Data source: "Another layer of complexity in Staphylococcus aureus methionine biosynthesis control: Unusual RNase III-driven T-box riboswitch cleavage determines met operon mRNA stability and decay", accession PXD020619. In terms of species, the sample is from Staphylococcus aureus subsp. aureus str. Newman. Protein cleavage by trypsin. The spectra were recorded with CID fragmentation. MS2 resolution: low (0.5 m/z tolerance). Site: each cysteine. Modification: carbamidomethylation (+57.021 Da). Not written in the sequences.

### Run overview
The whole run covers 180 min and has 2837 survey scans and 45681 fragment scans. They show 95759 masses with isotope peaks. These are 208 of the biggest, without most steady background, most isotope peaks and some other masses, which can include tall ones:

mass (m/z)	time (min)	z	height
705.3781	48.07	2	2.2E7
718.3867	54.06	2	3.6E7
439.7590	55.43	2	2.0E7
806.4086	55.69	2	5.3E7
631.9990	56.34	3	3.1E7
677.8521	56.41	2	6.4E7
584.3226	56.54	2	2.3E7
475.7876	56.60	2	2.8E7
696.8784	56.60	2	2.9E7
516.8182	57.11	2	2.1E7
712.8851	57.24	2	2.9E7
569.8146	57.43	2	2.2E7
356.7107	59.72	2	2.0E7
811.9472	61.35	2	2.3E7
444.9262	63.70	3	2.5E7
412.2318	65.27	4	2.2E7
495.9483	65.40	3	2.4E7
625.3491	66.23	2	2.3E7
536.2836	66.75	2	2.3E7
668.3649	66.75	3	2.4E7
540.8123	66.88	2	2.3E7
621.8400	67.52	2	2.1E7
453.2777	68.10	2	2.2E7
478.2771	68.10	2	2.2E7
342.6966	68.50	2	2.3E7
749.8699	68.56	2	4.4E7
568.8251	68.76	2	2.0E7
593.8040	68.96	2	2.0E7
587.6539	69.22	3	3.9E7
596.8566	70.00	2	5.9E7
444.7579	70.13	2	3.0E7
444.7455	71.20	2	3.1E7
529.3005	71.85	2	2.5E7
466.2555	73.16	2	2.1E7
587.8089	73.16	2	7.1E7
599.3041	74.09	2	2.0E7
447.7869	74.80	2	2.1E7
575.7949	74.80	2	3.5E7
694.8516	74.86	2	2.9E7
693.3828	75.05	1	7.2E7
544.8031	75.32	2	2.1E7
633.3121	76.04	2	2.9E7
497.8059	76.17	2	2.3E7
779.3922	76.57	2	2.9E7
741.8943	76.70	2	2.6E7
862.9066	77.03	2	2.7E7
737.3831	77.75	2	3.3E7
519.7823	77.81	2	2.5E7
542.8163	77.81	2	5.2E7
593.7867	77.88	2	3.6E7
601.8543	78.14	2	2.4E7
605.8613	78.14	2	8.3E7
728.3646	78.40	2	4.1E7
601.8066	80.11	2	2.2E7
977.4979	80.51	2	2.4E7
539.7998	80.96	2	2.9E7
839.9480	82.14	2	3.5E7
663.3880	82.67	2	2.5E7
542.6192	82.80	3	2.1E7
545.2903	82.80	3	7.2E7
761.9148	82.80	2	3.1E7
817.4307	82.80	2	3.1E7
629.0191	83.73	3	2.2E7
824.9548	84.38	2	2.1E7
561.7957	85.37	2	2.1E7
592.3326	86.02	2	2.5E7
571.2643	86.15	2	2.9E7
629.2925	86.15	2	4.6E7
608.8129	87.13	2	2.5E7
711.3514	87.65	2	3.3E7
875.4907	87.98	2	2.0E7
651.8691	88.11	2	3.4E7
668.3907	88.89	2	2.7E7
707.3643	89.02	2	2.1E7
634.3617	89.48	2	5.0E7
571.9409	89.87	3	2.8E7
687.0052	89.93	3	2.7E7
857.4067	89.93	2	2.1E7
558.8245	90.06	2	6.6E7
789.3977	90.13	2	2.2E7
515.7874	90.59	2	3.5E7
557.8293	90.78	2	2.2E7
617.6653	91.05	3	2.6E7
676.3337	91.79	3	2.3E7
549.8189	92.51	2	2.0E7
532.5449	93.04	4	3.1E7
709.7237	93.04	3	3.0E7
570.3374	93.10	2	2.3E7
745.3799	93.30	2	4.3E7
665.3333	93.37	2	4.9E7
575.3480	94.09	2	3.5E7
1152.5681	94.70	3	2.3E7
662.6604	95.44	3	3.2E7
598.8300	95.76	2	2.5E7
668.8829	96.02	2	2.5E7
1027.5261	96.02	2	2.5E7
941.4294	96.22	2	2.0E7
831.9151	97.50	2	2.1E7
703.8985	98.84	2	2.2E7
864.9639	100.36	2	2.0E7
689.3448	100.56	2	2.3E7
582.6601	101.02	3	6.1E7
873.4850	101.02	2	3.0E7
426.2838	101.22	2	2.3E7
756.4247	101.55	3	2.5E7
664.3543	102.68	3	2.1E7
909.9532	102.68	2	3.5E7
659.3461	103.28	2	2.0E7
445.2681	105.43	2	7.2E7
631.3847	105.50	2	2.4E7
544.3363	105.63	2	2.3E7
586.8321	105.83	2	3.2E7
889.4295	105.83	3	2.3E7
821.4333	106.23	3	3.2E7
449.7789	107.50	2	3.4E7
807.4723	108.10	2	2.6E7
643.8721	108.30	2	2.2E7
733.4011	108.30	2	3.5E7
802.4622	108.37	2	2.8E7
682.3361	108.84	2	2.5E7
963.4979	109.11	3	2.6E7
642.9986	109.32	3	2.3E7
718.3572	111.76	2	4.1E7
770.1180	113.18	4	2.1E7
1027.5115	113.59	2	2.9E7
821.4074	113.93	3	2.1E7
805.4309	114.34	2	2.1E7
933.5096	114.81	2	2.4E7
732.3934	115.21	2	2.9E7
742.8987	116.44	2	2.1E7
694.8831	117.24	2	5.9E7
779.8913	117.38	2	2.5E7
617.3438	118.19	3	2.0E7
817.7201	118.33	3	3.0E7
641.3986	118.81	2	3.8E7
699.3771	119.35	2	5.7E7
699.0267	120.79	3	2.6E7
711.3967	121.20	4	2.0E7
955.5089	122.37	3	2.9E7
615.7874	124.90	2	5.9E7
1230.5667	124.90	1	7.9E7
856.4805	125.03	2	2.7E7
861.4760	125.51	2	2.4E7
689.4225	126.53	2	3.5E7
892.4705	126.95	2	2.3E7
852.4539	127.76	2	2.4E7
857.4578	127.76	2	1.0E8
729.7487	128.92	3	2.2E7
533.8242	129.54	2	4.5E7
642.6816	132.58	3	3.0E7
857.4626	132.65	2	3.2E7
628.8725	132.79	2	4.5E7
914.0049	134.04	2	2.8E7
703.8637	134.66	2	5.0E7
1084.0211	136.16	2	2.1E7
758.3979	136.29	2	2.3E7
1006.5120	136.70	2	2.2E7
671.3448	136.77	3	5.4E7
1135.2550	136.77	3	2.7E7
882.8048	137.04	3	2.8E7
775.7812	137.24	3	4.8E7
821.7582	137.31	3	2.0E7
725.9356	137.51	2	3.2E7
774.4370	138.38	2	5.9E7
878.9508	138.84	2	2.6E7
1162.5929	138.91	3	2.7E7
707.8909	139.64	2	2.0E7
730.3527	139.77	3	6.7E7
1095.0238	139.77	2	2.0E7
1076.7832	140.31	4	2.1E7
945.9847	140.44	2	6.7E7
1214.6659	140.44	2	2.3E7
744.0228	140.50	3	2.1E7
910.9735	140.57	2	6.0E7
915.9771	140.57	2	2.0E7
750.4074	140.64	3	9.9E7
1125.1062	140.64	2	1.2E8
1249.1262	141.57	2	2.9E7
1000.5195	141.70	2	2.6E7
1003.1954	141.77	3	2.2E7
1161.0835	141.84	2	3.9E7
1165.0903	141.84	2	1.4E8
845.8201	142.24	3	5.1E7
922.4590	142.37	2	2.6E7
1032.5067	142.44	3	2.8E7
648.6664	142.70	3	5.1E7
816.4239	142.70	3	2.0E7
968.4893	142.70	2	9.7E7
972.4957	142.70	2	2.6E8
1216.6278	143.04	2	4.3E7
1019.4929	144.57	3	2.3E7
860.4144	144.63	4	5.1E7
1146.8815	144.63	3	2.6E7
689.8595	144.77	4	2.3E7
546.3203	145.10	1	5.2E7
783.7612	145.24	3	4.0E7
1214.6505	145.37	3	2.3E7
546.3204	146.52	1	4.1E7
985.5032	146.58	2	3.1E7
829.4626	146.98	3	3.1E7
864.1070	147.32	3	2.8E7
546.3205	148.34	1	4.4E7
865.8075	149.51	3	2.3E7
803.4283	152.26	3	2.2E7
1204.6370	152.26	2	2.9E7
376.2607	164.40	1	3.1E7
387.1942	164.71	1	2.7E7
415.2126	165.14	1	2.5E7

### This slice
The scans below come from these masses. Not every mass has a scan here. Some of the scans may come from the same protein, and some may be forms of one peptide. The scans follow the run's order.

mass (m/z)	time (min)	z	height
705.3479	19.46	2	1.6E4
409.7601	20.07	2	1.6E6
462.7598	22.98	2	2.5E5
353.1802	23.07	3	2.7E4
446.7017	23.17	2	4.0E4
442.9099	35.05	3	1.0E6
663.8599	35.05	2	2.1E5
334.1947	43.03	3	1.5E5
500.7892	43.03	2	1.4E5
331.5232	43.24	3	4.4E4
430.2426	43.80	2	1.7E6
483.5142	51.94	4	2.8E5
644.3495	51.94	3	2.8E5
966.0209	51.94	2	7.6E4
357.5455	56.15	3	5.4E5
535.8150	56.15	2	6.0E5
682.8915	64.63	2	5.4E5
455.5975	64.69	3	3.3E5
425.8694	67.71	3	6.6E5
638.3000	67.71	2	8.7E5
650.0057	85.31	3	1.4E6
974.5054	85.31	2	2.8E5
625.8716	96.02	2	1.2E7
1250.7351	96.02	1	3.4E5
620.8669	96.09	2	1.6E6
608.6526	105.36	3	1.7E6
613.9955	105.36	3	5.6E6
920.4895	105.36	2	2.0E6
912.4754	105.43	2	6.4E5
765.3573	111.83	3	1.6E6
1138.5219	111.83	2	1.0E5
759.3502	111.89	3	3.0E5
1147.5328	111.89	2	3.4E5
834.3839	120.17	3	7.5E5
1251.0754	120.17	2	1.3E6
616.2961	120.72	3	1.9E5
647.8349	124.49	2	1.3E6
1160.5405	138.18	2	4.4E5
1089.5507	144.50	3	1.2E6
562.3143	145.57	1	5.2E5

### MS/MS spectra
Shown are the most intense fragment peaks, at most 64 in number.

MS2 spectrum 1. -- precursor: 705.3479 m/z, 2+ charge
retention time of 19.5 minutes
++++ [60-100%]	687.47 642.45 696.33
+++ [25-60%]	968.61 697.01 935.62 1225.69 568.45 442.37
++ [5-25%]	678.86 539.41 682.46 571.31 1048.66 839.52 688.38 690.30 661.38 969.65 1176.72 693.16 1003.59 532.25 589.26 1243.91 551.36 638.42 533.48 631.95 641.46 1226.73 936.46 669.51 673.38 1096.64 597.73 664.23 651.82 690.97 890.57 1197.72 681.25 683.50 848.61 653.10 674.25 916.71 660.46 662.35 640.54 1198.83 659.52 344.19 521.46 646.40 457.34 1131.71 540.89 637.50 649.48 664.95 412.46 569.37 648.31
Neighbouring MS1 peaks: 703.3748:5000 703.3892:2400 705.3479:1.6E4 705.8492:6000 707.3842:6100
Rank 1: SQQLSR[+10.0083]EEQER[+10.0083] (0.99)
Source protein: Oligopeptidase F (NWMN_0870, A0A0H3KBV6)
Peak labels: 344.19 is b(3), 442.37 is y(3), 457.34 is b(4), 571.31 is y(4), 682.46 is a(6) or y(5)-H2O, 696.33 is precursor-H2O++, 839.52 is b(7), 968.61 is b(8), 969.65 is b(8) iso1, 1048.66 is y(8)-H2O, 1096.64 is b(9), 1176.72 is y(9)-H2O, 1225.69 is b(10), 1226.73 is b(10) iso1

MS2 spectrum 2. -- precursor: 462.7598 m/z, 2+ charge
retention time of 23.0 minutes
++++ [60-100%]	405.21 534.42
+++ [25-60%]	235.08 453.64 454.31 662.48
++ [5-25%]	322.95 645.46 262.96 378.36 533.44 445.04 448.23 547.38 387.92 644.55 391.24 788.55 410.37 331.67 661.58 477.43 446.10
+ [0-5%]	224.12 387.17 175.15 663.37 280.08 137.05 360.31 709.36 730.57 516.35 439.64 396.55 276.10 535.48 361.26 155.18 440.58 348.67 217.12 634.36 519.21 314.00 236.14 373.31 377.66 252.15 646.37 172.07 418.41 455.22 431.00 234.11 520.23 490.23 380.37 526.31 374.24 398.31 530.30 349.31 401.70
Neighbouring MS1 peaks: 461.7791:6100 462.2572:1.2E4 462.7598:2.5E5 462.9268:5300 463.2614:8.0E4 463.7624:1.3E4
Rank 1: DFQGVSK[+8.0142]K[+8.0142] (0.99)
Source protein: Large ribosomal subunit protein uL5 (rplE, A6QJ80)
Peak labels: 155.18 is y(1), 235.08 is a(2), 322.95 is y(6)-H2O++, 360.31 is y(3)-H2O, 373.31 is b(3)-H2O, 378.36 is y(3), 391.24 is b(3), 405.21 is y(7)++, 448.23 is b(4), 453.64 is precursor-H2O++, 477.43 is y(4), 516.35 is y(5)-H2O, 534.42 is y(5), 535.48 is y(5) iso1, 547.38 is b(5), 634.36 is b(6), 644.55 is y(6)-H2O, 645.46 is y(6)-NH3, 646.37 is y(6)-NH3 iso1, 662.48 is y(6), 663.37 is y(6) iso1

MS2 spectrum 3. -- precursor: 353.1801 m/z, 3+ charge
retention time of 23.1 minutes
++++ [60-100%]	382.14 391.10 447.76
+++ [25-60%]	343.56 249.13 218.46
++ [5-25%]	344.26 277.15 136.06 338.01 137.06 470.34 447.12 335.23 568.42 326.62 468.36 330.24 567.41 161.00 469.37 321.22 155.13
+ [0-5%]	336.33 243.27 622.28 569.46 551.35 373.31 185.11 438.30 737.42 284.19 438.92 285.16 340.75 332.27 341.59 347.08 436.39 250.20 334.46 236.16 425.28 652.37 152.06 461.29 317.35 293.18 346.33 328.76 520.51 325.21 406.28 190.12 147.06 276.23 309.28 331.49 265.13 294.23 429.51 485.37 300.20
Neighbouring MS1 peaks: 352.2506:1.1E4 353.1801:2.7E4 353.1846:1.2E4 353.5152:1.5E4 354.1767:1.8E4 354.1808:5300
Rank 1: YLETDDR[+10.0083]K[+8.0142] (0.99)
Source protein: Oligopeptidase F (NWMN_0870, A0A0H3KBV6)
Peak labels: 136.06 is immonium Y, 155.13 is y(1), 218.46 is y(5)+++ or y(3)++, 249.13 is a(2), 276.23 is y(4)++, 277.15 is b(2), 321.22 is y(2), 326.62 is y(5)++, 382.14 is y(6)-H2O++, 391.10 is y(6)++, 406.28 is b(3), 436.39 is y(3), 447.76 is y(7)++, 551.35 is y(4), 622.28 is b(5), 652.37 is y(5), 737.42 is b(6)

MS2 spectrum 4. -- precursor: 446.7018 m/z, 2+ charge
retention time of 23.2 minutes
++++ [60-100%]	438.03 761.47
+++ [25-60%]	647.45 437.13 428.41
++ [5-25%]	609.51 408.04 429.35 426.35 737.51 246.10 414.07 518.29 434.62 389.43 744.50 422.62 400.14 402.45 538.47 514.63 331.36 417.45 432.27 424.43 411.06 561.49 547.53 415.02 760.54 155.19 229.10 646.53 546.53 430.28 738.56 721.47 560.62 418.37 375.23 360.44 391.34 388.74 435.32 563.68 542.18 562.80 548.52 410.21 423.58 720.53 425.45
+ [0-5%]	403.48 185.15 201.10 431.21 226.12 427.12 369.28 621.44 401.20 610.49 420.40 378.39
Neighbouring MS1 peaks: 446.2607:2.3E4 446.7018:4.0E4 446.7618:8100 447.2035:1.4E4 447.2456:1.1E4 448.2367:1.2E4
Rank 1: MNEEYAK[+8.0142] (0.99)
Source protein: Oligopeptidase F (NWMN_0870, A0A0H3KBV6)
Peak labels: 155.19 is y(1), 226.12 is y(2), 229.10 is b(2)-NH3, 246.10 is b(2), 375.23 is b(3), 389.43 is y(3), 438.03 is precursor-H2O++, 518.29 is y(4), 647.45 is y(5), 744.50 is y(6)-NH3, 761.47 is y(6)

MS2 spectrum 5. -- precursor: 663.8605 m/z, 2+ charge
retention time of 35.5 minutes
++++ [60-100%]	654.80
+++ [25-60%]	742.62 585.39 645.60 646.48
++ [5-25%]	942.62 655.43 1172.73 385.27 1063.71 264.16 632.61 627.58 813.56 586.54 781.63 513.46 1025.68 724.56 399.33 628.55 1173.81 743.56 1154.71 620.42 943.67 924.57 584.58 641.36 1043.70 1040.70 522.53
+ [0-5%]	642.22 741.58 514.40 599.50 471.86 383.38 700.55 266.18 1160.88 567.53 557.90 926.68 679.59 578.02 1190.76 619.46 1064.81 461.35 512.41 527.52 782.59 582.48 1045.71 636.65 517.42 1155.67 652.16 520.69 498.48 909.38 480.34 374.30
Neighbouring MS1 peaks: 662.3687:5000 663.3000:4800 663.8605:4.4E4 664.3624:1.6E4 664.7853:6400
Rank 1: R[+10.0083]PHILDAETEK[+8.0142] (0.99)
Source protein: Oligopeptidase F (NWMN_0870, A0A0H3KBV6)
Peak labels: 264.16 is b(2), 266.18 is y(2)-H2O, 383.38 is b(3)-H2O, 385.27 is y(3), 513.46 is b(9)-H2O++, 585.39 is y(5), 586.54 is y(5) iso1, 599.50 is a(5), 627.58 is b(5), 654.80 is precursor-H2O++, 700.55 is y(6), 724.56 is b(6)-H2O, 742.62 is b(6), 743.56 is b(6) iso1, 813.56 is y(7) or b(7), 924.57 is b(8)-H2O, 926.68 is y(8), 942.62 is b(8), 943.67 is b(8) iso1, 1025.68 is b(9)-H2O, 1043.70 is b(9), 1045.71 is y(9)-H2O, 1063.71 is y(9), 1064.81 is y(9) iso1, 1154.71 is b(10)-H2O, 1172.73 is b(10), 1173.81 is b(10) iso1

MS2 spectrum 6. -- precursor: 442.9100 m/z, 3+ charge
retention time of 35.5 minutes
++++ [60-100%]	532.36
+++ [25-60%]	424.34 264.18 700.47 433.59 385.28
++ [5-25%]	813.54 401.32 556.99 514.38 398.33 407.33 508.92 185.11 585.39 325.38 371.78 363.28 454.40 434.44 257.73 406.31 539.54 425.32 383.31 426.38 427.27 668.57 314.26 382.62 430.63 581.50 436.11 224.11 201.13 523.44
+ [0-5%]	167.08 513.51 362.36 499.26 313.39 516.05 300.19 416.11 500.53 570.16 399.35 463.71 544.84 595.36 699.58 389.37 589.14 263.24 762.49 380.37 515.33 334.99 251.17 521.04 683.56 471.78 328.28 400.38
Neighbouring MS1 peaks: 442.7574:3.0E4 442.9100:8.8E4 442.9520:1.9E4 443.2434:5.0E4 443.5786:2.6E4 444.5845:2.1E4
Same neutral mass as scan 5, in a different charge state and at about the same time. Recurring here: scan 5's b(2), y(3), y(5) and y(6).
Rank 1: R[+10.0083]PHILDAETEK[+8.0142] (0.98)
Source protein: Oligopeptidase F (NWMN_0870, A0A0H3KBV6)
Peak labels: 264.18 is b(2), 371.78 is b(6)++, 383.31 is b(3)-H2O, 385.28 is y(3), 398.33 is b(7)-H2O++ or y(7)-H2O++, 401.32 is b(3), 407.33 is y(7)++ or b(7)++, 514.38 is y(4) or b(4), 532.36 is y(9)++, 585.39 is y(5), 700.47 is y(6), 813.54 is b(7) or y(7)

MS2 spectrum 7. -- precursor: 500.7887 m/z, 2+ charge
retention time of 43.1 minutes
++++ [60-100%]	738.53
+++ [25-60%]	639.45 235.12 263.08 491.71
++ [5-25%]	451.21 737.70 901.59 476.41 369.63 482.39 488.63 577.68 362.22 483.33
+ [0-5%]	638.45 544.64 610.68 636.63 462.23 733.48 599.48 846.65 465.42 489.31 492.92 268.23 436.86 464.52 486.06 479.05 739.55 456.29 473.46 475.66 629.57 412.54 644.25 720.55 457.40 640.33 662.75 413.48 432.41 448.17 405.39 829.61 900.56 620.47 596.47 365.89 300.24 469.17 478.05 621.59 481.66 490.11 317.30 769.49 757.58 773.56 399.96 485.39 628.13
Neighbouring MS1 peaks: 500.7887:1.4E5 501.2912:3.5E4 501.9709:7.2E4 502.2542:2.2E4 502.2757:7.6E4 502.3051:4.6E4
Rank 1: VYVYAHLK[+8.0142] (0.99)
Source protein: Oligopeptidase F (NWMN_0870, A0A0H3KBV6)
Peak labels: 235.12 is a(2), 263.08 is b(2), 268.23 is y(2), 362.22 is b(3), 451.21 is y(7)++, 476.41 is y(4), 491.71 is precursor-H2O++, 639.45 is y(5), 640.33 is y(5) iso1, 733.48 is b(6), 738.53 is y(6), 739.55 is y(6) iso1, 846.65 is b(7), 901.59 is y(7)

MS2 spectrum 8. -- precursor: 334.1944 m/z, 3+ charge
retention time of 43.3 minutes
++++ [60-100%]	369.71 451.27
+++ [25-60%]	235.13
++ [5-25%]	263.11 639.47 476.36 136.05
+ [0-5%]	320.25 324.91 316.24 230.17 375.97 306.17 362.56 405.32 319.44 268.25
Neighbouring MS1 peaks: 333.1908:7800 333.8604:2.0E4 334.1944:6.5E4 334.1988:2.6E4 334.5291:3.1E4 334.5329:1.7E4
The same neutral mass as scan 7, in a different charge state and at about the same time. The peaks in common include scan 7's y(2), y(4), y(5) and y(7)++.
Rank 1: VYVYAHLK[+8.0142] (0.99)
Source protein: Oligopeptidase F (NWMN_0870, A0A0H3KBV6)
Peak labels: 136.05 is immonium Y, 235.13 is a(2), 263.11 is b(2) or b(4)++, 268.25 is y(2), 320.25 is y(5)++, 369.71 is y(6)++, 405.32 is y(3), 451.27 is y(7)++, 476.36 is y(4), 639.47 is y(5)

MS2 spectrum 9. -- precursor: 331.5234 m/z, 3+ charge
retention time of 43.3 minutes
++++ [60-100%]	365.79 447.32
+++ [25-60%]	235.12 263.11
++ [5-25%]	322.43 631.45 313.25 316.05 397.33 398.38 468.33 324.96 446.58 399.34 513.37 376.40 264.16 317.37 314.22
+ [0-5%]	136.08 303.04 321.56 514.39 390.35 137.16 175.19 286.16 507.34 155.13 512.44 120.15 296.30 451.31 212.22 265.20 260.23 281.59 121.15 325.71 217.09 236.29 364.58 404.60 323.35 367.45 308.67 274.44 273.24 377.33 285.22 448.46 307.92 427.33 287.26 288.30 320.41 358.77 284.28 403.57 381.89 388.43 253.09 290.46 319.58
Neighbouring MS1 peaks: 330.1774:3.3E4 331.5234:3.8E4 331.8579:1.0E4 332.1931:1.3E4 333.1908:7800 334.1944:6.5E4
Against scan 8, the neutral mass is about 8.01 Da lighter. Moved by the same mass, divided by the ion's charge: scan 8's y(2) to 260.23, y(3) to 397.33, y(4) to 468.33, y(5) to 631.45, y(5)++ to 316.05.
Rank 1: VYVYAHLK (0.99)
Source protein: Oligopeptidase F (NWMN_0870, A0A0H3KBV6)
Peak labels: 136.08 is immonium Y, 235.12 is a(2) or y(4)++, 260.23 is y(2), 263.11 is b(2) or b(4)++, 316.05 is y(5)++, 365.79 is y(6)++, 397.33 is y(3), 447.32 is y(7)++, 468.33 is y(4), 631.45 is y(5)

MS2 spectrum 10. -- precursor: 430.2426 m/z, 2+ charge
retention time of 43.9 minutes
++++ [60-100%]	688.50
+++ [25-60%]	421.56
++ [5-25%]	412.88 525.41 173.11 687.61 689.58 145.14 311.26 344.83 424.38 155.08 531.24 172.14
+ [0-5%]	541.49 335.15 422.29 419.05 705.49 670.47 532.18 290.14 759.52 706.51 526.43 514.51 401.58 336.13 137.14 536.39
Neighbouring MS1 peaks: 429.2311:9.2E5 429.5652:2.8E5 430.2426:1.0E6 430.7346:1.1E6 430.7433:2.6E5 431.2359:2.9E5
Rank 1: GNYTLGVK[+8.0142] (0.99)
Source protein: Large ribosomal subunit protein uL5 (rplE, A6QJ80)
Peak labels: 137.14 is y(1)-H2O, 155.08 is b(2)-NH3, 172.14 is b(2), 311.26 is y(3), 335.15 is b(3), 344.83 is y(6)++, 421.56 is precursor-H2O++, 424.38 is y(4), 525.41 is y(5), 526.43 is y(5) iso1, 531.24 is b(5)-H2O, 670.47 is y(6)-H2O, 688.50 is y(6), 689.58 is y(6) iso1, 705.49 is b(7)

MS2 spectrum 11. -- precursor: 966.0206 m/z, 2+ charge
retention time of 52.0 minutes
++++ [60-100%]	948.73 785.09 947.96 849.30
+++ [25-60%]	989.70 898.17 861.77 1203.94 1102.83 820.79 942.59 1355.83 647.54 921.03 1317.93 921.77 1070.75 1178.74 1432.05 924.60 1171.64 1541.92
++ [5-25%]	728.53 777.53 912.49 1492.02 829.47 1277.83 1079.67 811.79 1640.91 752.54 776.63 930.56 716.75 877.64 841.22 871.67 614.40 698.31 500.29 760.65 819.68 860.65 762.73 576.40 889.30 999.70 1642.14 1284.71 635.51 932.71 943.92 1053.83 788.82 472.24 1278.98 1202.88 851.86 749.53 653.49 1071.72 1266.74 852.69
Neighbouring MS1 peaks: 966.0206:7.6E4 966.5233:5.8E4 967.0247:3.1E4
Rank 1: AYGAHNNTLGATLAGEVK[+8.0142]K[+8.0142] (0.99)
Source protein: Oligopeptidase F (NWMN_0870, A0A0H3KBV6)
Peak labels: 500.29 is b(5), 576.40 is y(5), 614.40 is b(6), 647.54 is y(6), 716.75 is y(14)++, 728.53 is b(7), 760.65 is y(7), 785.09 is y(15)++, 820.79 is y(16)++, 829.47 is b(8), 849.30 is y(17)++, 861.77 is y(8), 889.30 is b(18)++, 924.60 is b(9)-H2O, 930.56 is y(18)++, 932.71 is y(9), 942.59 is b(9), 989.70 is y(10), 999.70 is b(10), 1070.75 is b(11), 1071.72 is b(11) iso1, 1102.83 is y(11), 1171.64 is b(12), 1203.94 is y(12), 1266.74 is b(13)-H2O, 1284.71 is b(13), 1317.93 is y(13), 1355.83 is b(14), 1432.05 is y(14), 1541.92 is b(16), 1640.91 is b(17)

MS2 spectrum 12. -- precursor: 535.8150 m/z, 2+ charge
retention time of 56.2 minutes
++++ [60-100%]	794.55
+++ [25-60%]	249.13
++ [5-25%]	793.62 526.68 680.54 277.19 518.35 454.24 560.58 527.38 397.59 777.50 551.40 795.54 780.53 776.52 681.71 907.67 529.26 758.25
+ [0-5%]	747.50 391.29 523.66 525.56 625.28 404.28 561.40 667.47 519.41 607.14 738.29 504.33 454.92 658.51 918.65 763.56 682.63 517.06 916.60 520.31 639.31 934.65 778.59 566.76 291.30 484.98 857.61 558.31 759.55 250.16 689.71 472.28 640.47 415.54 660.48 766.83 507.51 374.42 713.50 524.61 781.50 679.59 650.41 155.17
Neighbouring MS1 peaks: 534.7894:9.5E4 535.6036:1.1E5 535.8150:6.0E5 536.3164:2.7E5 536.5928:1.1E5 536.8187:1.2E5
Rank 1: YINEFLK[+8.0142]K[+8.0142] (0.99)
Source protein: Oligopeptidase F (NWMN_0870, A0A0H3KBV6)
Peak labels: 155.17 is y(1), 249.13 is a(2), 277.19 is b(2), 291.30 is y(2), 391.29 is b(3), 454.24 is y(7)++, 526.68 is precursor-H2O++, 551.40 is y(4), 667.47 is b(5), 680.54 is y(5), 681.71 is y(5) iso1, 776.52 is y(6)-H2O, 777.50 is y(6)-NH3, 778.59 is y(6)-NH3 iso1, 780.53 is b(6), 781.50 is b(6) iso1, 794.55 is y(6), 795.54 is y(6) iso1, 907.67 is y(7), 916.60 is b(7)

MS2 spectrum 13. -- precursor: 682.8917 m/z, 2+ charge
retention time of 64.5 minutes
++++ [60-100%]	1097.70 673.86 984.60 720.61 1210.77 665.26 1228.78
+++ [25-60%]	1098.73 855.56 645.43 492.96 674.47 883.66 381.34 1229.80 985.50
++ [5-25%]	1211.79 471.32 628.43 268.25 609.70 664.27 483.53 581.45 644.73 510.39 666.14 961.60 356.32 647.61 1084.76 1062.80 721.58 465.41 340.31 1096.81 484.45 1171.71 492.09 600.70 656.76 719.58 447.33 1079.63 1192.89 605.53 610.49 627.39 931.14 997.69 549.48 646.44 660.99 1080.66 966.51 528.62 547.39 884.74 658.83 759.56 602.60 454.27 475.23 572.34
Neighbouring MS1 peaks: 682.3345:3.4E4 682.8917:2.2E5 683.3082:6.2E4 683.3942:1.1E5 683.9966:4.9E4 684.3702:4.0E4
Rank 1: K[+8.0142]GSSNYPIEILK[+8.0142] (0.99)
Source protein: Oligopeptidase F (NWMN_0870, A0A0H3KBV6)
Peak labels: 268.25 is y(2), 340.31 is a(4), 381.34 is y(3), 454.27 is a(5), 465.41 is b(5)-NH3, 492.96 is b(9)++, 510.39 is y(4), 605.53 is y(5)-H2O, 627.39 is b(6)-H2O, 628.43 is b(6)-NH3, 645.43 is b(6), 646.44 is b(6) iso1, 673.86 is precursor-H2O++, 720.61 is y(6), 721.58 is y(6) iso1, 855.56 is b(8), 883.66 is y(7), 884.74 is y(7) iso1, 966.51 is b(9)-H2O, 984.60 is b(9), 985.50 is b(9) iso1, 997.69 is y(8), 1079.63 is b(10)-H2O, 1084.76 is y(9), 1097.70 is b(10), 1098.73 is b(10) iso1, 1171.71 is y(10), 1210.77 is b(11), 1228.78 is y(11), 1229.80 is y(11) iso1

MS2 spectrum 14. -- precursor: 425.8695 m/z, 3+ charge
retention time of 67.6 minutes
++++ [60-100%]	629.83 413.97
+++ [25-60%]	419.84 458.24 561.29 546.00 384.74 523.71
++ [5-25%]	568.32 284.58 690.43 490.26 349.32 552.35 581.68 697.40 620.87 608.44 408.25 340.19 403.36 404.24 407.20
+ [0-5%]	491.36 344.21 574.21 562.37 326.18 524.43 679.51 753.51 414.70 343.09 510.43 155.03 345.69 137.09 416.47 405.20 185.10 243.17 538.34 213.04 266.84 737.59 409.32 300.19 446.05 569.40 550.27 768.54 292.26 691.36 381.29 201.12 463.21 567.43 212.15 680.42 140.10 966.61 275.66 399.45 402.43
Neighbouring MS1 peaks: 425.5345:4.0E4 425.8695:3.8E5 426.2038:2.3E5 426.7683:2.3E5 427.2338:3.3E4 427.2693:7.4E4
Rank 1: QTMFAEFEHK[+8.0142] (0.99)
Source protein: Oligopeptidase F (NWMN_0870, A0A0H3KBV6)
Peak labels: 137.09 is y(1)-H2O, 155.03 is y(1), 213.04 is b(2)-NH3, 284.58 is y(4)++, 340.19 is y(5)-H2O++, 343.09 is b(3)-H2O, 345.69 is b(6)-H2O++, 349.32 is y(5)++, 384.74 is y(6)++, 403.36 is y(3)-H2O, 419.84 is precursor-H2O+++, 458.24 is y(7)++, 490.26 is b(4)-H2O, 491.36 is b(4)-H2O iso1, 523.71 is y(8)++, 552.35 is b(9)-H2O++, 561.29 is b(9)++, 568.32 is y(4), 569.40 is y(4) iso1, 574.21 is y(9)++, 690.43 is b(6)-H2O, 691.36 is b(6)-H2O iso1, 697.40 is y(5)

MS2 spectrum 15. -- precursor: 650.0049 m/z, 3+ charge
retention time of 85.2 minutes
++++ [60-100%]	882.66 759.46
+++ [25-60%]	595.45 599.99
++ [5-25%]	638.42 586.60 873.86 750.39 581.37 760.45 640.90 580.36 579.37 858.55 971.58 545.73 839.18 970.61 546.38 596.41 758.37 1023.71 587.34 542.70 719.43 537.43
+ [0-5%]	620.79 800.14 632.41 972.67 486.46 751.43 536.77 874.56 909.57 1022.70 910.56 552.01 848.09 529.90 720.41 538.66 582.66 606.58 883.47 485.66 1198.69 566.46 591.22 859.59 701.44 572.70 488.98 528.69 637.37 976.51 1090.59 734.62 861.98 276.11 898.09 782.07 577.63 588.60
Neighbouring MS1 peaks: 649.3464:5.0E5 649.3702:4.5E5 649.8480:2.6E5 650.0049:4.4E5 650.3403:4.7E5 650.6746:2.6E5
Rank 1: ALSNNHIPENVYDNLVK[+8.0142] (0.99)
Source protein: Oligopeptidase F (NWMN_0870, A0A0H3KBV6)
Peak labels: 488.98 is b(9)++, 579.37 is y(5)-NH3, 586.60 is b(11)-H2O++, 595.45 is b(11)++, 599.99 is y(10)++, 637.37 is b(6), 734.62 is b(13)++, 750.39 is b(7), 751.43 is b(7) iso1, 759.46 is y(6), 760.45 is y(6) iso1, 782.07 is y(13)++, 848.09 is b(15)++, 858.55 is y(7), 859.59 is y(7) iso1, 873.86 is y(15)-H2O++ or y(15)-NH3++, 882.66 is y(15)++, 976.51 is b(9), 1090.59 is b(10), 1198.69 is y(10)

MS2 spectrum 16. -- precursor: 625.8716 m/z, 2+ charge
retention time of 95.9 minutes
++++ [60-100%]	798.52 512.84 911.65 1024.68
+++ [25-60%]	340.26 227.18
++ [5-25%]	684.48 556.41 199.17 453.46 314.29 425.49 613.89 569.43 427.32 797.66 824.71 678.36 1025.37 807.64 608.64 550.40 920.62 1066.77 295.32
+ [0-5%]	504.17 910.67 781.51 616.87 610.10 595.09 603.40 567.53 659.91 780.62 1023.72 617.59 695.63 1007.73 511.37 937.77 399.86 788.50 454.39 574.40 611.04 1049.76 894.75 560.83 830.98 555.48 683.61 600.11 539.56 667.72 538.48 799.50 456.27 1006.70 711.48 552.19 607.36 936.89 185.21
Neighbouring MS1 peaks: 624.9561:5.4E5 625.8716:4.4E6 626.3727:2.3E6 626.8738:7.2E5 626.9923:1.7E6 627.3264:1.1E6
Rank 1: LLLLNQELER[+10.0083] (0.99)
Source protein: Oligopeptidase F (NWMN_0870, A0A0H3KBV6)
Peak labels: 185.21 is y(1), 199.17 is a(2), 227.18 is b(2), 314.29 is y(2), 340.26 is b(3), 399.86 is y(6)++, 425.49 is a(4), 427.32 is y(3), 453.46 is b(4), 454.39 is b(4) iso1, 512.84 is y(8)++, 538.48 is y(4)-H2O, 550.40 is b(5)-NH3, 556.41 is y(4), 567.53 is b(5), 569.43 is y(9)++, 684.48 is y(5), 695.63 is b(6), 781.51 is y(6)-NH3, 798.52 is y(6), 799.50 is y(6) iso1, 807.64 is b(7)-NH3, 824.71 is b(7), 911.65 is y(7), 920.62 is b(8)-NH3, 937.77 is b(8), 1006.70 is y(8)-H2O, 1007.73 is y(8)-NH3, 1024.68 is y(8), 1049.76 is b(9)-NH3, 1066.77 is b(9)

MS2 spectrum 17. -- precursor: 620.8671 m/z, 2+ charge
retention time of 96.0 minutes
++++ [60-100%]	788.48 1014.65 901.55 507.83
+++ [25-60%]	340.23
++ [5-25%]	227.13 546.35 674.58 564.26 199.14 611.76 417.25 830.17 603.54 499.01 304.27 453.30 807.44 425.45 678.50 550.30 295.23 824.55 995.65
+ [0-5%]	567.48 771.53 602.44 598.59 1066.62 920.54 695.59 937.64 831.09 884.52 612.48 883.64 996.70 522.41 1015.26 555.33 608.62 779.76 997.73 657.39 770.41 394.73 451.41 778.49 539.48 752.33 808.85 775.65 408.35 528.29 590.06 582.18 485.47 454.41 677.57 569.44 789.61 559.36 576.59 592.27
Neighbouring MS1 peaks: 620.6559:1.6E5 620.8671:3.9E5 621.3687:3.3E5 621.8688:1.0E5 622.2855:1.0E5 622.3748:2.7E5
Against scan 16, the neutral mass is about 10.01 Da lighter. Recurring here: that scan's b(2), b(3), b(4), b(5), b(6), b(7), b(8) and b(9). Shifted by that mass: that scan's y(2) to 304.27, y(3) to 417.25, y(4) to 546.35, y(5) to 674.58, y(6) to 788.48.
Rank 1: LLLLNQELER (0.99)
Source protein: Oligopeptidase F (NWMN_0870, A0A0H3KBV6)
Peak labels: 199.14 is a(2), 227.13 is b(2), 304.27 is y(2), 340.23 is b(3), 394.73 is y(6)++, 417.25 is y(3), 425.45 is a(4), 451.41 is y(7)++, 453.30 is b(4), 454.41 is b(4) iso1, 499.01 is y(8)-H2O++, 507.83 is y(8)++, 539.48 is a(5), 546.35 is y(4), 564.26 is y(9)++, 567.48 is b(5), 611.76 is precursor-H2O++, 657.39 is y(5)-NH3, 674.58 is y(5), 678.50 is b(6)-NH3, 695.59 is b(6), 770.41 is y(6)-H2O, 788.48 is y(6), 789.61 is y(6) iso1, 807.44 is b(7)-NH3, 824.55 is b(7), 884.52 is y(7)-NH3, 901.55 is y(7), 920.54 is b(8)-NH3, 937.64 is b(8), 1014.65 is y(8), 1066.62 is b(9)

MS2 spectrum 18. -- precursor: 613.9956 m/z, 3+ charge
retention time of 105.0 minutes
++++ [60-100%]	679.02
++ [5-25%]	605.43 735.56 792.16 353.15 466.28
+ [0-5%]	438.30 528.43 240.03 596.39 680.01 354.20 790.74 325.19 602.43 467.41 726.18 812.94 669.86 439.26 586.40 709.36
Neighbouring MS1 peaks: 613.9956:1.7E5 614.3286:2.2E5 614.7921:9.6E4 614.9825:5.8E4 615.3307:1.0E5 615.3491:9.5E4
Rank 1: EQLIFPEIDYDK[+8.0142]VSK[+8.0142] (0.90)
Source protein: Large ribosomal subunit protein uL5 (rplE, A6QJ80)
Peak labels: 240.03 is b(2)-H2O, 353.15 is b(3)-H2O, 466.28 is b(4)-H2O, 467.41 is b(4)-H2O iso1, 528.43 is y(13)+++, 596.39 is y(10)-H2O++, 605.43 is y(10)++, 679.02 is y(11)++, 735.56 is y(12)++, 792.16 is y(13)++

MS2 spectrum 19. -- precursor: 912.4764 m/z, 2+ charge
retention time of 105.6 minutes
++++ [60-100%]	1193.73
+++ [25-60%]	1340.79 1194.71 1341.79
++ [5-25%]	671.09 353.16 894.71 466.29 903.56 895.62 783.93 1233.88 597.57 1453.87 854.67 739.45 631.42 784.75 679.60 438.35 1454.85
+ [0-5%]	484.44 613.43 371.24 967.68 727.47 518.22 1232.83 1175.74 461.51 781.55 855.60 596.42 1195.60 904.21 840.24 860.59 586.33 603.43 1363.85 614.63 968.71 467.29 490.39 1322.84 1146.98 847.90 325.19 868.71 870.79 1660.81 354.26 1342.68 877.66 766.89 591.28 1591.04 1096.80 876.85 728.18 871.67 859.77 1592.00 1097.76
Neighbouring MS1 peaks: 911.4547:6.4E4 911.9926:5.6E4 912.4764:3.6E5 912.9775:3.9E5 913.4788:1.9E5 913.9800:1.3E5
Compared with scan 18, the neutral mass is about 16.03 Da lighter. Shifted by that mass, divided by the ion's charge: scan 18's y(10)++ to 597.57, y(11)++ to 671.09, y(12)++ to 727.47, y(13)++ to 783.93.
Rank 1: EQLIFPEIDYDKVSK (0.99)
Source protein: Large ribosomal subunit protein uL5 (rplE, A6QJ80)
Peak labels: 353.16 is b(3)-H2O, 371.24 is b(3), 461.51 is y(4), 466.29 is b(4)-H2O, 597.57 is y(10)++, 603.43 is a(5), 613.43 is b(5)-H2O, 631.42 is b(5), 671.09 is y(11)++, 727.47 is y(12)++, 739.45 is y(6), 783.93 is y(13)++, 854.67 is y(7), 855.60 is y(7) iso1, 903.56 is precursor-H2O++, 967.68 is y(8), 968.71 is y(8) iso1, 1096.80 is y(9), 1175.74 is y(10)-H2O, 1193.73 is y(10), 1194.71 is y(10) iso1, 1322.84 is y(11)-H2O, 1340.79 is y(11), 1341.79 is y(11) iso1, 1363.85 is b(11), 1453.87 is y(12), 1454.85 is y(12) iso1, 1591.04 is b(13), 1592.00 is b(13) iso1, 1660.81 is b(14)-NH3

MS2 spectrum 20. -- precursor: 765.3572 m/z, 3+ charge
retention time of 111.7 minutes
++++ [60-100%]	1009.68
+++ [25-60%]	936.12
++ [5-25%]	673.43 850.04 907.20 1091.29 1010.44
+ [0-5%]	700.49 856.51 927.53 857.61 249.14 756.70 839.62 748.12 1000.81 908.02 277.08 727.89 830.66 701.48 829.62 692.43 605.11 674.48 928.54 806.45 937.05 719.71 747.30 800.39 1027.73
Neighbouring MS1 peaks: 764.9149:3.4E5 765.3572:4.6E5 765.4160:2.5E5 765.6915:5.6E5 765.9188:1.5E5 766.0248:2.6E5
Rank 1: LYFGDSVETDEDISK[+8.0142]EWSR[+10.0083] (0.90)
Source protein: Oligopeptidase F (NWMN_0870, A0A0H3KBV6)
Peak labels: 249.14 is a(2), 277.08 is b(2), 673.43 is y(17)+++, 727.89 is y(18)+++, 850.04 is y(14)++, 936.12 is y(16)++, 1009.68 is y(17)++, 1091.29 is y(18)++

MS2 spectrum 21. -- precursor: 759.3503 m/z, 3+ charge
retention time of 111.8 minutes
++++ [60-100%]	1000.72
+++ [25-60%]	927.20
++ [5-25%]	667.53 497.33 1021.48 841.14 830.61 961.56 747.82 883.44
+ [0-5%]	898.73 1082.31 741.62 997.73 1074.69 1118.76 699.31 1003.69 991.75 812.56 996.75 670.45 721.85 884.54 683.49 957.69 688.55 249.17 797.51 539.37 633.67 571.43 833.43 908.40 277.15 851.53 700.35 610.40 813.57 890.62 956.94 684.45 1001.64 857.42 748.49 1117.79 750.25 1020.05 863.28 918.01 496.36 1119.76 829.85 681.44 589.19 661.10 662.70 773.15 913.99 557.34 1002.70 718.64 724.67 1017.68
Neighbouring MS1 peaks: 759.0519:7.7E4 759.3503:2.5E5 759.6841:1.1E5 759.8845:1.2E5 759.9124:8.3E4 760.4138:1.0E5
Relative to scan 20, this peptide measures about 18.02 Da lighter. Recurring here: that scan's b(2). Shifted by that mass, divided by the ion's charge: scan 20's y(16)++ to 927.20, y(17)++ to 1000.72, y(17)+++ to 667.53.
Rank 1: LYFGDSVETDEDISKEWSR (0.90)
Source protein: Oligopeptidase F (NWMN_0870, A0A0H3KBV6)
Peak labels: 249.17 is a(2), 277.15 is b(2), 667.53 is y(17)+++, 747.82 is y(12)++, 797.51 is y(13)++, 927.20 is y(16)++, 1000.72 is y(17)++

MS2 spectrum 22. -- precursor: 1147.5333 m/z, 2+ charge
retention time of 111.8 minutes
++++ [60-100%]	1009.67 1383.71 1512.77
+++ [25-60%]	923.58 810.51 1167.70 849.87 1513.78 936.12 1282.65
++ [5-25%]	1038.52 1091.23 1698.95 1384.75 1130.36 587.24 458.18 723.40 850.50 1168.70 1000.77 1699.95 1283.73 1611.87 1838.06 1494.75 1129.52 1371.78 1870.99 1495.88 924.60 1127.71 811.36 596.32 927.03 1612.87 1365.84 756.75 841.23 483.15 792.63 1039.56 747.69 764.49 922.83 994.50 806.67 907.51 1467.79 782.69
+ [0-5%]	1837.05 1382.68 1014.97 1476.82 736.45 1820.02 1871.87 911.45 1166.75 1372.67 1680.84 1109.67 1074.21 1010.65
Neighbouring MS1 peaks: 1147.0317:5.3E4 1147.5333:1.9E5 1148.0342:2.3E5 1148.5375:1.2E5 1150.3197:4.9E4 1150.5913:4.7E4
The same neutral mass as scan 20, at another charge and at about the same time. Shared peaks include scan 20's y(14)++, y(16)++, y(17)++ and y(18)++.
Rank 1: LYFGDSVETDEDISK[+8.0142]EWSR[+10.0083] (0.99)
Source protein: Oligopeptidase F (NWMN_0870, A0A0H3KBV6)
Peak labels: 458.18 is y(3), 587.24 is y(4), 596.32 is b(5), 723.40 is y(5), 764.49 is b(7)-H2O, 806.67 is y(13)++, 810.51 is y(6), 811.36 is y(6) iso1, 849.87 is y(14)++, 907.51 is y(15)++, 911.45 is b(8), 923.58 is y(7), 924.60 is y(7) iso1, 927.03 is y(16)-H2O++, 936.12 is y(16)++, 994.50 is b(9)-H2O, 1009.67 is y(17)++, 1038.52 is y(8), 1039.56 is y(8) iso1, 1091.23 is y(18)++, 1109.67 is b(10)-H2O, 1167.70 is y(9), 1168.70 is y(9) iso1, 1282.65 is y(10), 1283.73 is y(10) iso1, 1365.84 is y(11)-H2O, 1383.71 is y(11), 1384.75 is y(11) iso1, 1494.75 is y(12)-H2O, 1495.88 is y(12)-H2O iso1, 1512.77 is y(12), 1513.78 is y(12) iso1, 1611.87 is y(13), 1612.87 is y(13) iso1, 1680.84 is y(14)-H2O, 1698.95 is y(14), 1699.95 is y(14) iso1, 1837.05 is b(16), 1870.99 is y(16), 1871.87 is y(16) iso1

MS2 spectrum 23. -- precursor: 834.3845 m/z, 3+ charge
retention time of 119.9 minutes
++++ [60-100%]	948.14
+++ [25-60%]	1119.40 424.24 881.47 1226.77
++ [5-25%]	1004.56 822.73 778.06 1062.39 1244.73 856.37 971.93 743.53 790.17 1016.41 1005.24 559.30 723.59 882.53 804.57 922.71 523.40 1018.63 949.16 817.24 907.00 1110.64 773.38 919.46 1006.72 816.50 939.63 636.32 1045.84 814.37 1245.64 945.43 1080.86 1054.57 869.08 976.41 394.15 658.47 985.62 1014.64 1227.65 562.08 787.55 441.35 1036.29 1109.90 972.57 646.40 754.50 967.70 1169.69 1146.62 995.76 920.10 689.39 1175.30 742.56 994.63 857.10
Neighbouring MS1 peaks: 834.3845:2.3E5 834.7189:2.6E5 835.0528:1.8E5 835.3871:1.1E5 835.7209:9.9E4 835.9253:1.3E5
Rank 1: NAGVDMTTPEPIEQACEVFEQK[+8.0142] (0.90)
Source protein: Oligopeptidase F (NWMN_0870, A0A0H3KBV6)
Peak labels: 559.30 is y(4), 658.47 is y(5), 689.39 is b(7), 742.56 is b(14)++, 743.53 is y(12)++, 773.38 is b(8)-NH3, 778.06 is b(15)++, 787.55 is y(6), 790.17 is b(8), 856.37 is y(14)++, 907.00 is y(15)++, 922.71 is b(17)++, 971.93 is b(18)++, 1016.41 is b(10), 1018.63 is y(8), 1045.84 is b(19)++, 1109.90 is b(20)++, 1146.62 is y(9), 1226.77 is b(12), 1227.65 is b(12) iso1

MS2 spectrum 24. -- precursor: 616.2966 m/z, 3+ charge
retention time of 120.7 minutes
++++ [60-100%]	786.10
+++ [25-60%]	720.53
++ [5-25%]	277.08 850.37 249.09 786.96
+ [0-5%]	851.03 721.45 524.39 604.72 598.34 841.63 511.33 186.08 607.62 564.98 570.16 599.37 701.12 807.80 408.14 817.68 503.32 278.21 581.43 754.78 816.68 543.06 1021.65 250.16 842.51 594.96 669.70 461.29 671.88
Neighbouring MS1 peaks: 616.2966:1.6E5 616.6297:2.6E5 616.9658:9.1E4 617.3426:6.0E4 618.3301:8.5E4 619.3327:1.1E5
Rank 1: FEMPYEEAK[+8.0142]EWMLK[+8.0142] (0.90)
Source protein: Oligopeptidase F (NWMN_0870, A0A0H3KBV6)
Peak labels: 249.09 is a(2), 277.08 is b(2), 524.39 is y(12)+++, 720.53 is y(11)++, 786.10 is y(12)++

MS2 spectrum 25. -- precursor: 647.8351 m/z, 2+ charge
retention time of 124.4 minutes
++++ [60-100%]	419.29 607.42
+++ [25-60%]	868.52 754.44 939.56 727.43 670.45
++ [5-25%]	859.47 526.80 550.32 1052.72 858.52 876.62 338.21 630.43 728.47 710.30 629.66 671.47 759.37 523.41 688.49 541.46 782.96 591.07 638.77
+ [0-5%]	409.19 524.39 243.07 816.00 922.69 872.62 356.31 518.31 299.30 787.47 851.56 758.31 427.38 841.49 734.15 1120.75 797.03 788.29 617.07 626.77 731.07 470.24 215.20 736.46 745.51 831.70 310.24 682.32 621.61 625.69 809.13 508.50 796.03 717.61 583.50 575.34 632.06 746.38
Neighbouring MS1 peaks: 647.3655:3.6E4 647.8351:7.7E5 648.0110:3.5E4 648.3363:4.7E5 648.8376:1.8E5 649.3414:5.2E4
Rank 1: ELLANFGMPFR (0.99)
Source protein: Large ribosomal subunit protein uL5 (rplE, A6QJ80)
Peak labels: 215.20 is a(2), 338.21 is b(3)-H2O, 356.31 is b(3), 419.29 is y(3), 427.38 is b(4), 523.41 is b(5)-H2O, 526.80 is y(9)++, 541.46 is b(5), 550.32 is y(4), 607.42 is y(5), 670.45 is b(6)-H2O, 688.49 is b(6), 727.43 is b(7)-H2O, 736.46 is y(6)-H2O, 745.51 is b(7), 754.44 is y(6), 851.56 is y(7)-NH3, 858.52 is b(8)-H2O, 859.47 is b(8)-NH3, 868.52 is y(7), 876.62 is b(8), 939.56 is y(8), 1052.72 is y(9), 1120.75 is b(10)

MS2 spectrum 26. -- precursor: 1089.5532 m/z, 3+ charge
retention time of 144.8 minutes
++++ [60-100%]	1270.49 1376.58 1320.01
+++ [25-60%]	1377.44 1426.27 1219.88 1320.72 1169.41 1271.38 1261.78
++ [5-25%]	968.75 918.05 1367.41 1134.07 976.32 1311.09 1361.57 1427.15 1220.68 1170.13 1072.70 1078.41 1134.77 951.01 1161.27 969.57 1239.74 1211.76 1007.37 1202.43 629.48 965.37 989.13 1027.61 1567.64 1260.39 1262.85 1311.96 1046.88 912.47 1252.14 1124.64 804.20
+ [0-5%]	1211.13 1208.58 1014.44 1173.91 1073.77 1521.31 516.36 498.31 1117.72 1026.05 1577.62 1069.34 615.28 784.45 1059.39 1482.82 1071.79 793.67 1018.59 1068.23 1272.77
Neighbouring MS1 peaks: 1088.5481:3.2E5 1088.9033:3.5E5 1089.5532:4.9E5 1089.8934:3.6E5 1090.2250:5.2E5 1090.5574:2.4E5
Rank 1: GMDIVIVTTANTDEEAR[+10.0083]ELLANFGMPFR[+10.0083]K[+8.0142] (0.90)
Source protein: Large ribosomal subunit protein uL5 (rplE, A6QJ80)
Peak labels: 498.31 is b(5)-H2O, 516.36 is b(5), 629.48 is b(6), 918.05 is y(24)+++, 968.75 is y(16)++, 1014.44 is y(8), 1169.41 is y(20)++, 1219.88 is y(21)++, 1270.49 is y(22)++, 1311.09 is y(23)-H2O++ or y(23)-NH3++, 1320.01 is y(23)++, 1367.41 is y(24)-H2O++, 1376.58 is y(24)++

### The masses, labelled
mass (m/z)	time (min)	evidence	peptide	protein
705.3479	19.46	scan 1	SQQLSR[+10.0083]EEQER[+10.0083]	Oligopeptidase F (A0A0H3KBV6)
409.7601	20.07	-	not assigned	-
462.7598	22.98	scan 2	DFQGVSK[+8.0142]K[+8.0142]	rplE
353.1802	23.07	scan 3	YLETDDR[+10.0083]K[+8.0142]	Oligopeptidase F (A0A0H3KBV6)
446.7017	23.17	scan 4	MNEEYAK[+8.0142]	Oligopeptidase F (A0A0H3KBV6)
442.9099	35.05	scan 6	R[+10.0083]PHILDAETEK[+8.0142]	Oligopeptidase F (A0A0H3KBV6)
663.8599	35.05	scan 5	R[+10.0083]PHILDAETEK[+8.0142]	Oligopeptidase F (A0A0H3KBV6)
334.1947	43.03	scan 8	VYVYAHLK[+8.0142]	Oligopeptidase F (A0A0H3KBV6)
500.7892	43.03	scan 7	VYVYAHLK[+8.0142]	Oligopeptidase F (A0A0H3KBV6)
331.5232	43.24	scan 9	VYVYAHLK	Oligopeptidase F (A0A0H3KBV6)
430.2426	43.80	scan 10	GNYTLGVK[+8.0142]	rplE
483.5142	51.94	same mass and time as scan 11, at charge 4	AYGAHNNTLGATLAGEVK[+8.0142]K[+8.0142]	Oligopeptidase F (A0A0H3KBV6)
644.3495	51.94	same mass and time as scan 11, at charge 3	AYGAHNNTLGATLAGEVK[+8.0142]K[+8.0142]	Oligopeptidase F (A0A0H3KBV6)
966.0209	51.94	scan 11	AYGAHNNTLGATLAGEVK[+8.0142]K[+8.0142]	Oligopeptidase F (A0A0H3KBV6)
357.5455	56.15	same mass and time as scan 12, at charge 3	YINEFLK[+8.0142]K[+8.0142]	Oligopeptidase F (A0A0H3KBV6)
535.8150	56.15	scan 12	YINEFLK[+8.0142]K[+8.0142]	Oligopeptidase F (A0A0H3KBV6)
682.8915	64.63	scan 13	K[+8.0142]GSSNYPIEILK[+8.0142]	Oligopeptidase F (A0A0H3KBV6)
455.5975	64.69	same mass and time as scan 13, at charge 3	K[+8.0142]GSSNYPIEILK[+8.0142]	Oligopeptidase F (A0A0H3KBV6)
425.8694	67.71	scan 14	QTMFAEFEHK[+8.0142]	Oligopeptidase F (A0A0H3KBV6)
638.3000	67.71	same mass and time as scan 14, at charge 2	QTMFAEFEHK[+8.0142]	Oligopeptidase F (A0A0H3KBV6)
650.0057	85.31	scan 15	ALSNNHIPENVYDNLVK[+8.0142]	Oligopeptidase F (A0A0H3KBV6)
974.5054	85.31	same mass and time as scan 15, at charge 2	ALSNNHIPENVYDNLVK[+8.0142]	Oligopeptidase F (A0A0H3KBV6)
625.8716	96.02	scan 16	LLLLNQELER[+10.0083]	Oligopeptidase F (A0A0H3KBV6)
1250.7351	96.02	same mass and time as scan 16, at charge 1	LLLLNQELER[+10.0083]	Oligopeptidase F (A0A0H3KBV6)
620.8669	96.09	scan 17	LLLLNQELER	Oligopeptidase F (A0A0H3KBV6)
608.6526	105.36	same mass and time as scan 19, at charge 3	EQLIFPEIDYDKVSK	rplE
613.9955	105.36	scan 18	EQLIFPEIDYDK[+8.0142]VSK[+8.0142]	rplE
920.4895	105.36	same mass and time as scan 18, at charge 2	EQLIFPEIDYDK[+8.0142]VSK[+8.0142]	rplE
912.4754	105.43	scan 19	EQLIFPEIDYDKVSK	rplE
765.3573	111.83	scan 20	LYFGDSVETDEDISK[+8.0142]EWSR[+10.0083]	Oligopeptidase F (A0A0H3KBV6)
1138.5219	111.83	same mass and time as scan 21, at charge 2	LYFGDSVETDEDISKEWSR	Oligopeptidase F (A0A0H3KBV6)
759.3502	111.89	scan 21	LYFGDSVETDEDISKEWSR	Oligopeptidase F (A0A0H3KBV6)
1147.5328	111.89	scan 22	LYFGDSVETDEDISK[+8.0142]EWSR[+10.0083]	Oligopeptidase F (A0A0H3KBV6)
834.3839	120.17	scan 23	NAGVDMTTPEPIEQACEVFEQK[+8.0142]	Oligopeptidase F (A0A0H3KBV6)
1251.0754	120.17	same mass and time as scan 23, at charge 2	NAGVDMTTPEPIEQACEVFEQK[+8.0142]	Oligopeptidase F (A0A0H3KBV6)
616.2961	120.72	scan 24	FEMPYEEAK[+8.0142]EWMLK[+8.0142]	Oligopeptidase F (A0A0H3KBV6)
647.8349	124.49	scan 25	ELLANFGMPFR	rplE
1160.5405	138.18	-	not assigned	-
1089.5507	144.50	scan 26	GMDIVIVTTANTDEEAR[+10.0083]ELLANFGMPFR[+10.0083]K[+8.0142]	rplE
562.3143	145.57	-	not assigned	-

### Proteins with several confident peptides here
- Scans 1, 3, 4, 5, 6, 7, 8, 9, 11, 12, 13, 14, 15, 16, 17, 20, 21, 22, 23 and 24: 14 peptides of Oligopeptidase F (NWMN_0870, A0A0H3KBV6). These scans cover residues 2-12, 76-83, 150-160, 207-214, 226-244, 261-277, 317-330, 444-453, 461-470, 486-492, 496-514 and 552-592 of its 602 residues.
- Scans 2, 10, 18, 19, 25 and 26: 5 peptides of Large ribosomal subunit protein uL5 (rplE, A6QJ80). These scans cover residues 113-120, 126-148 and 151-179 of its 179 residues.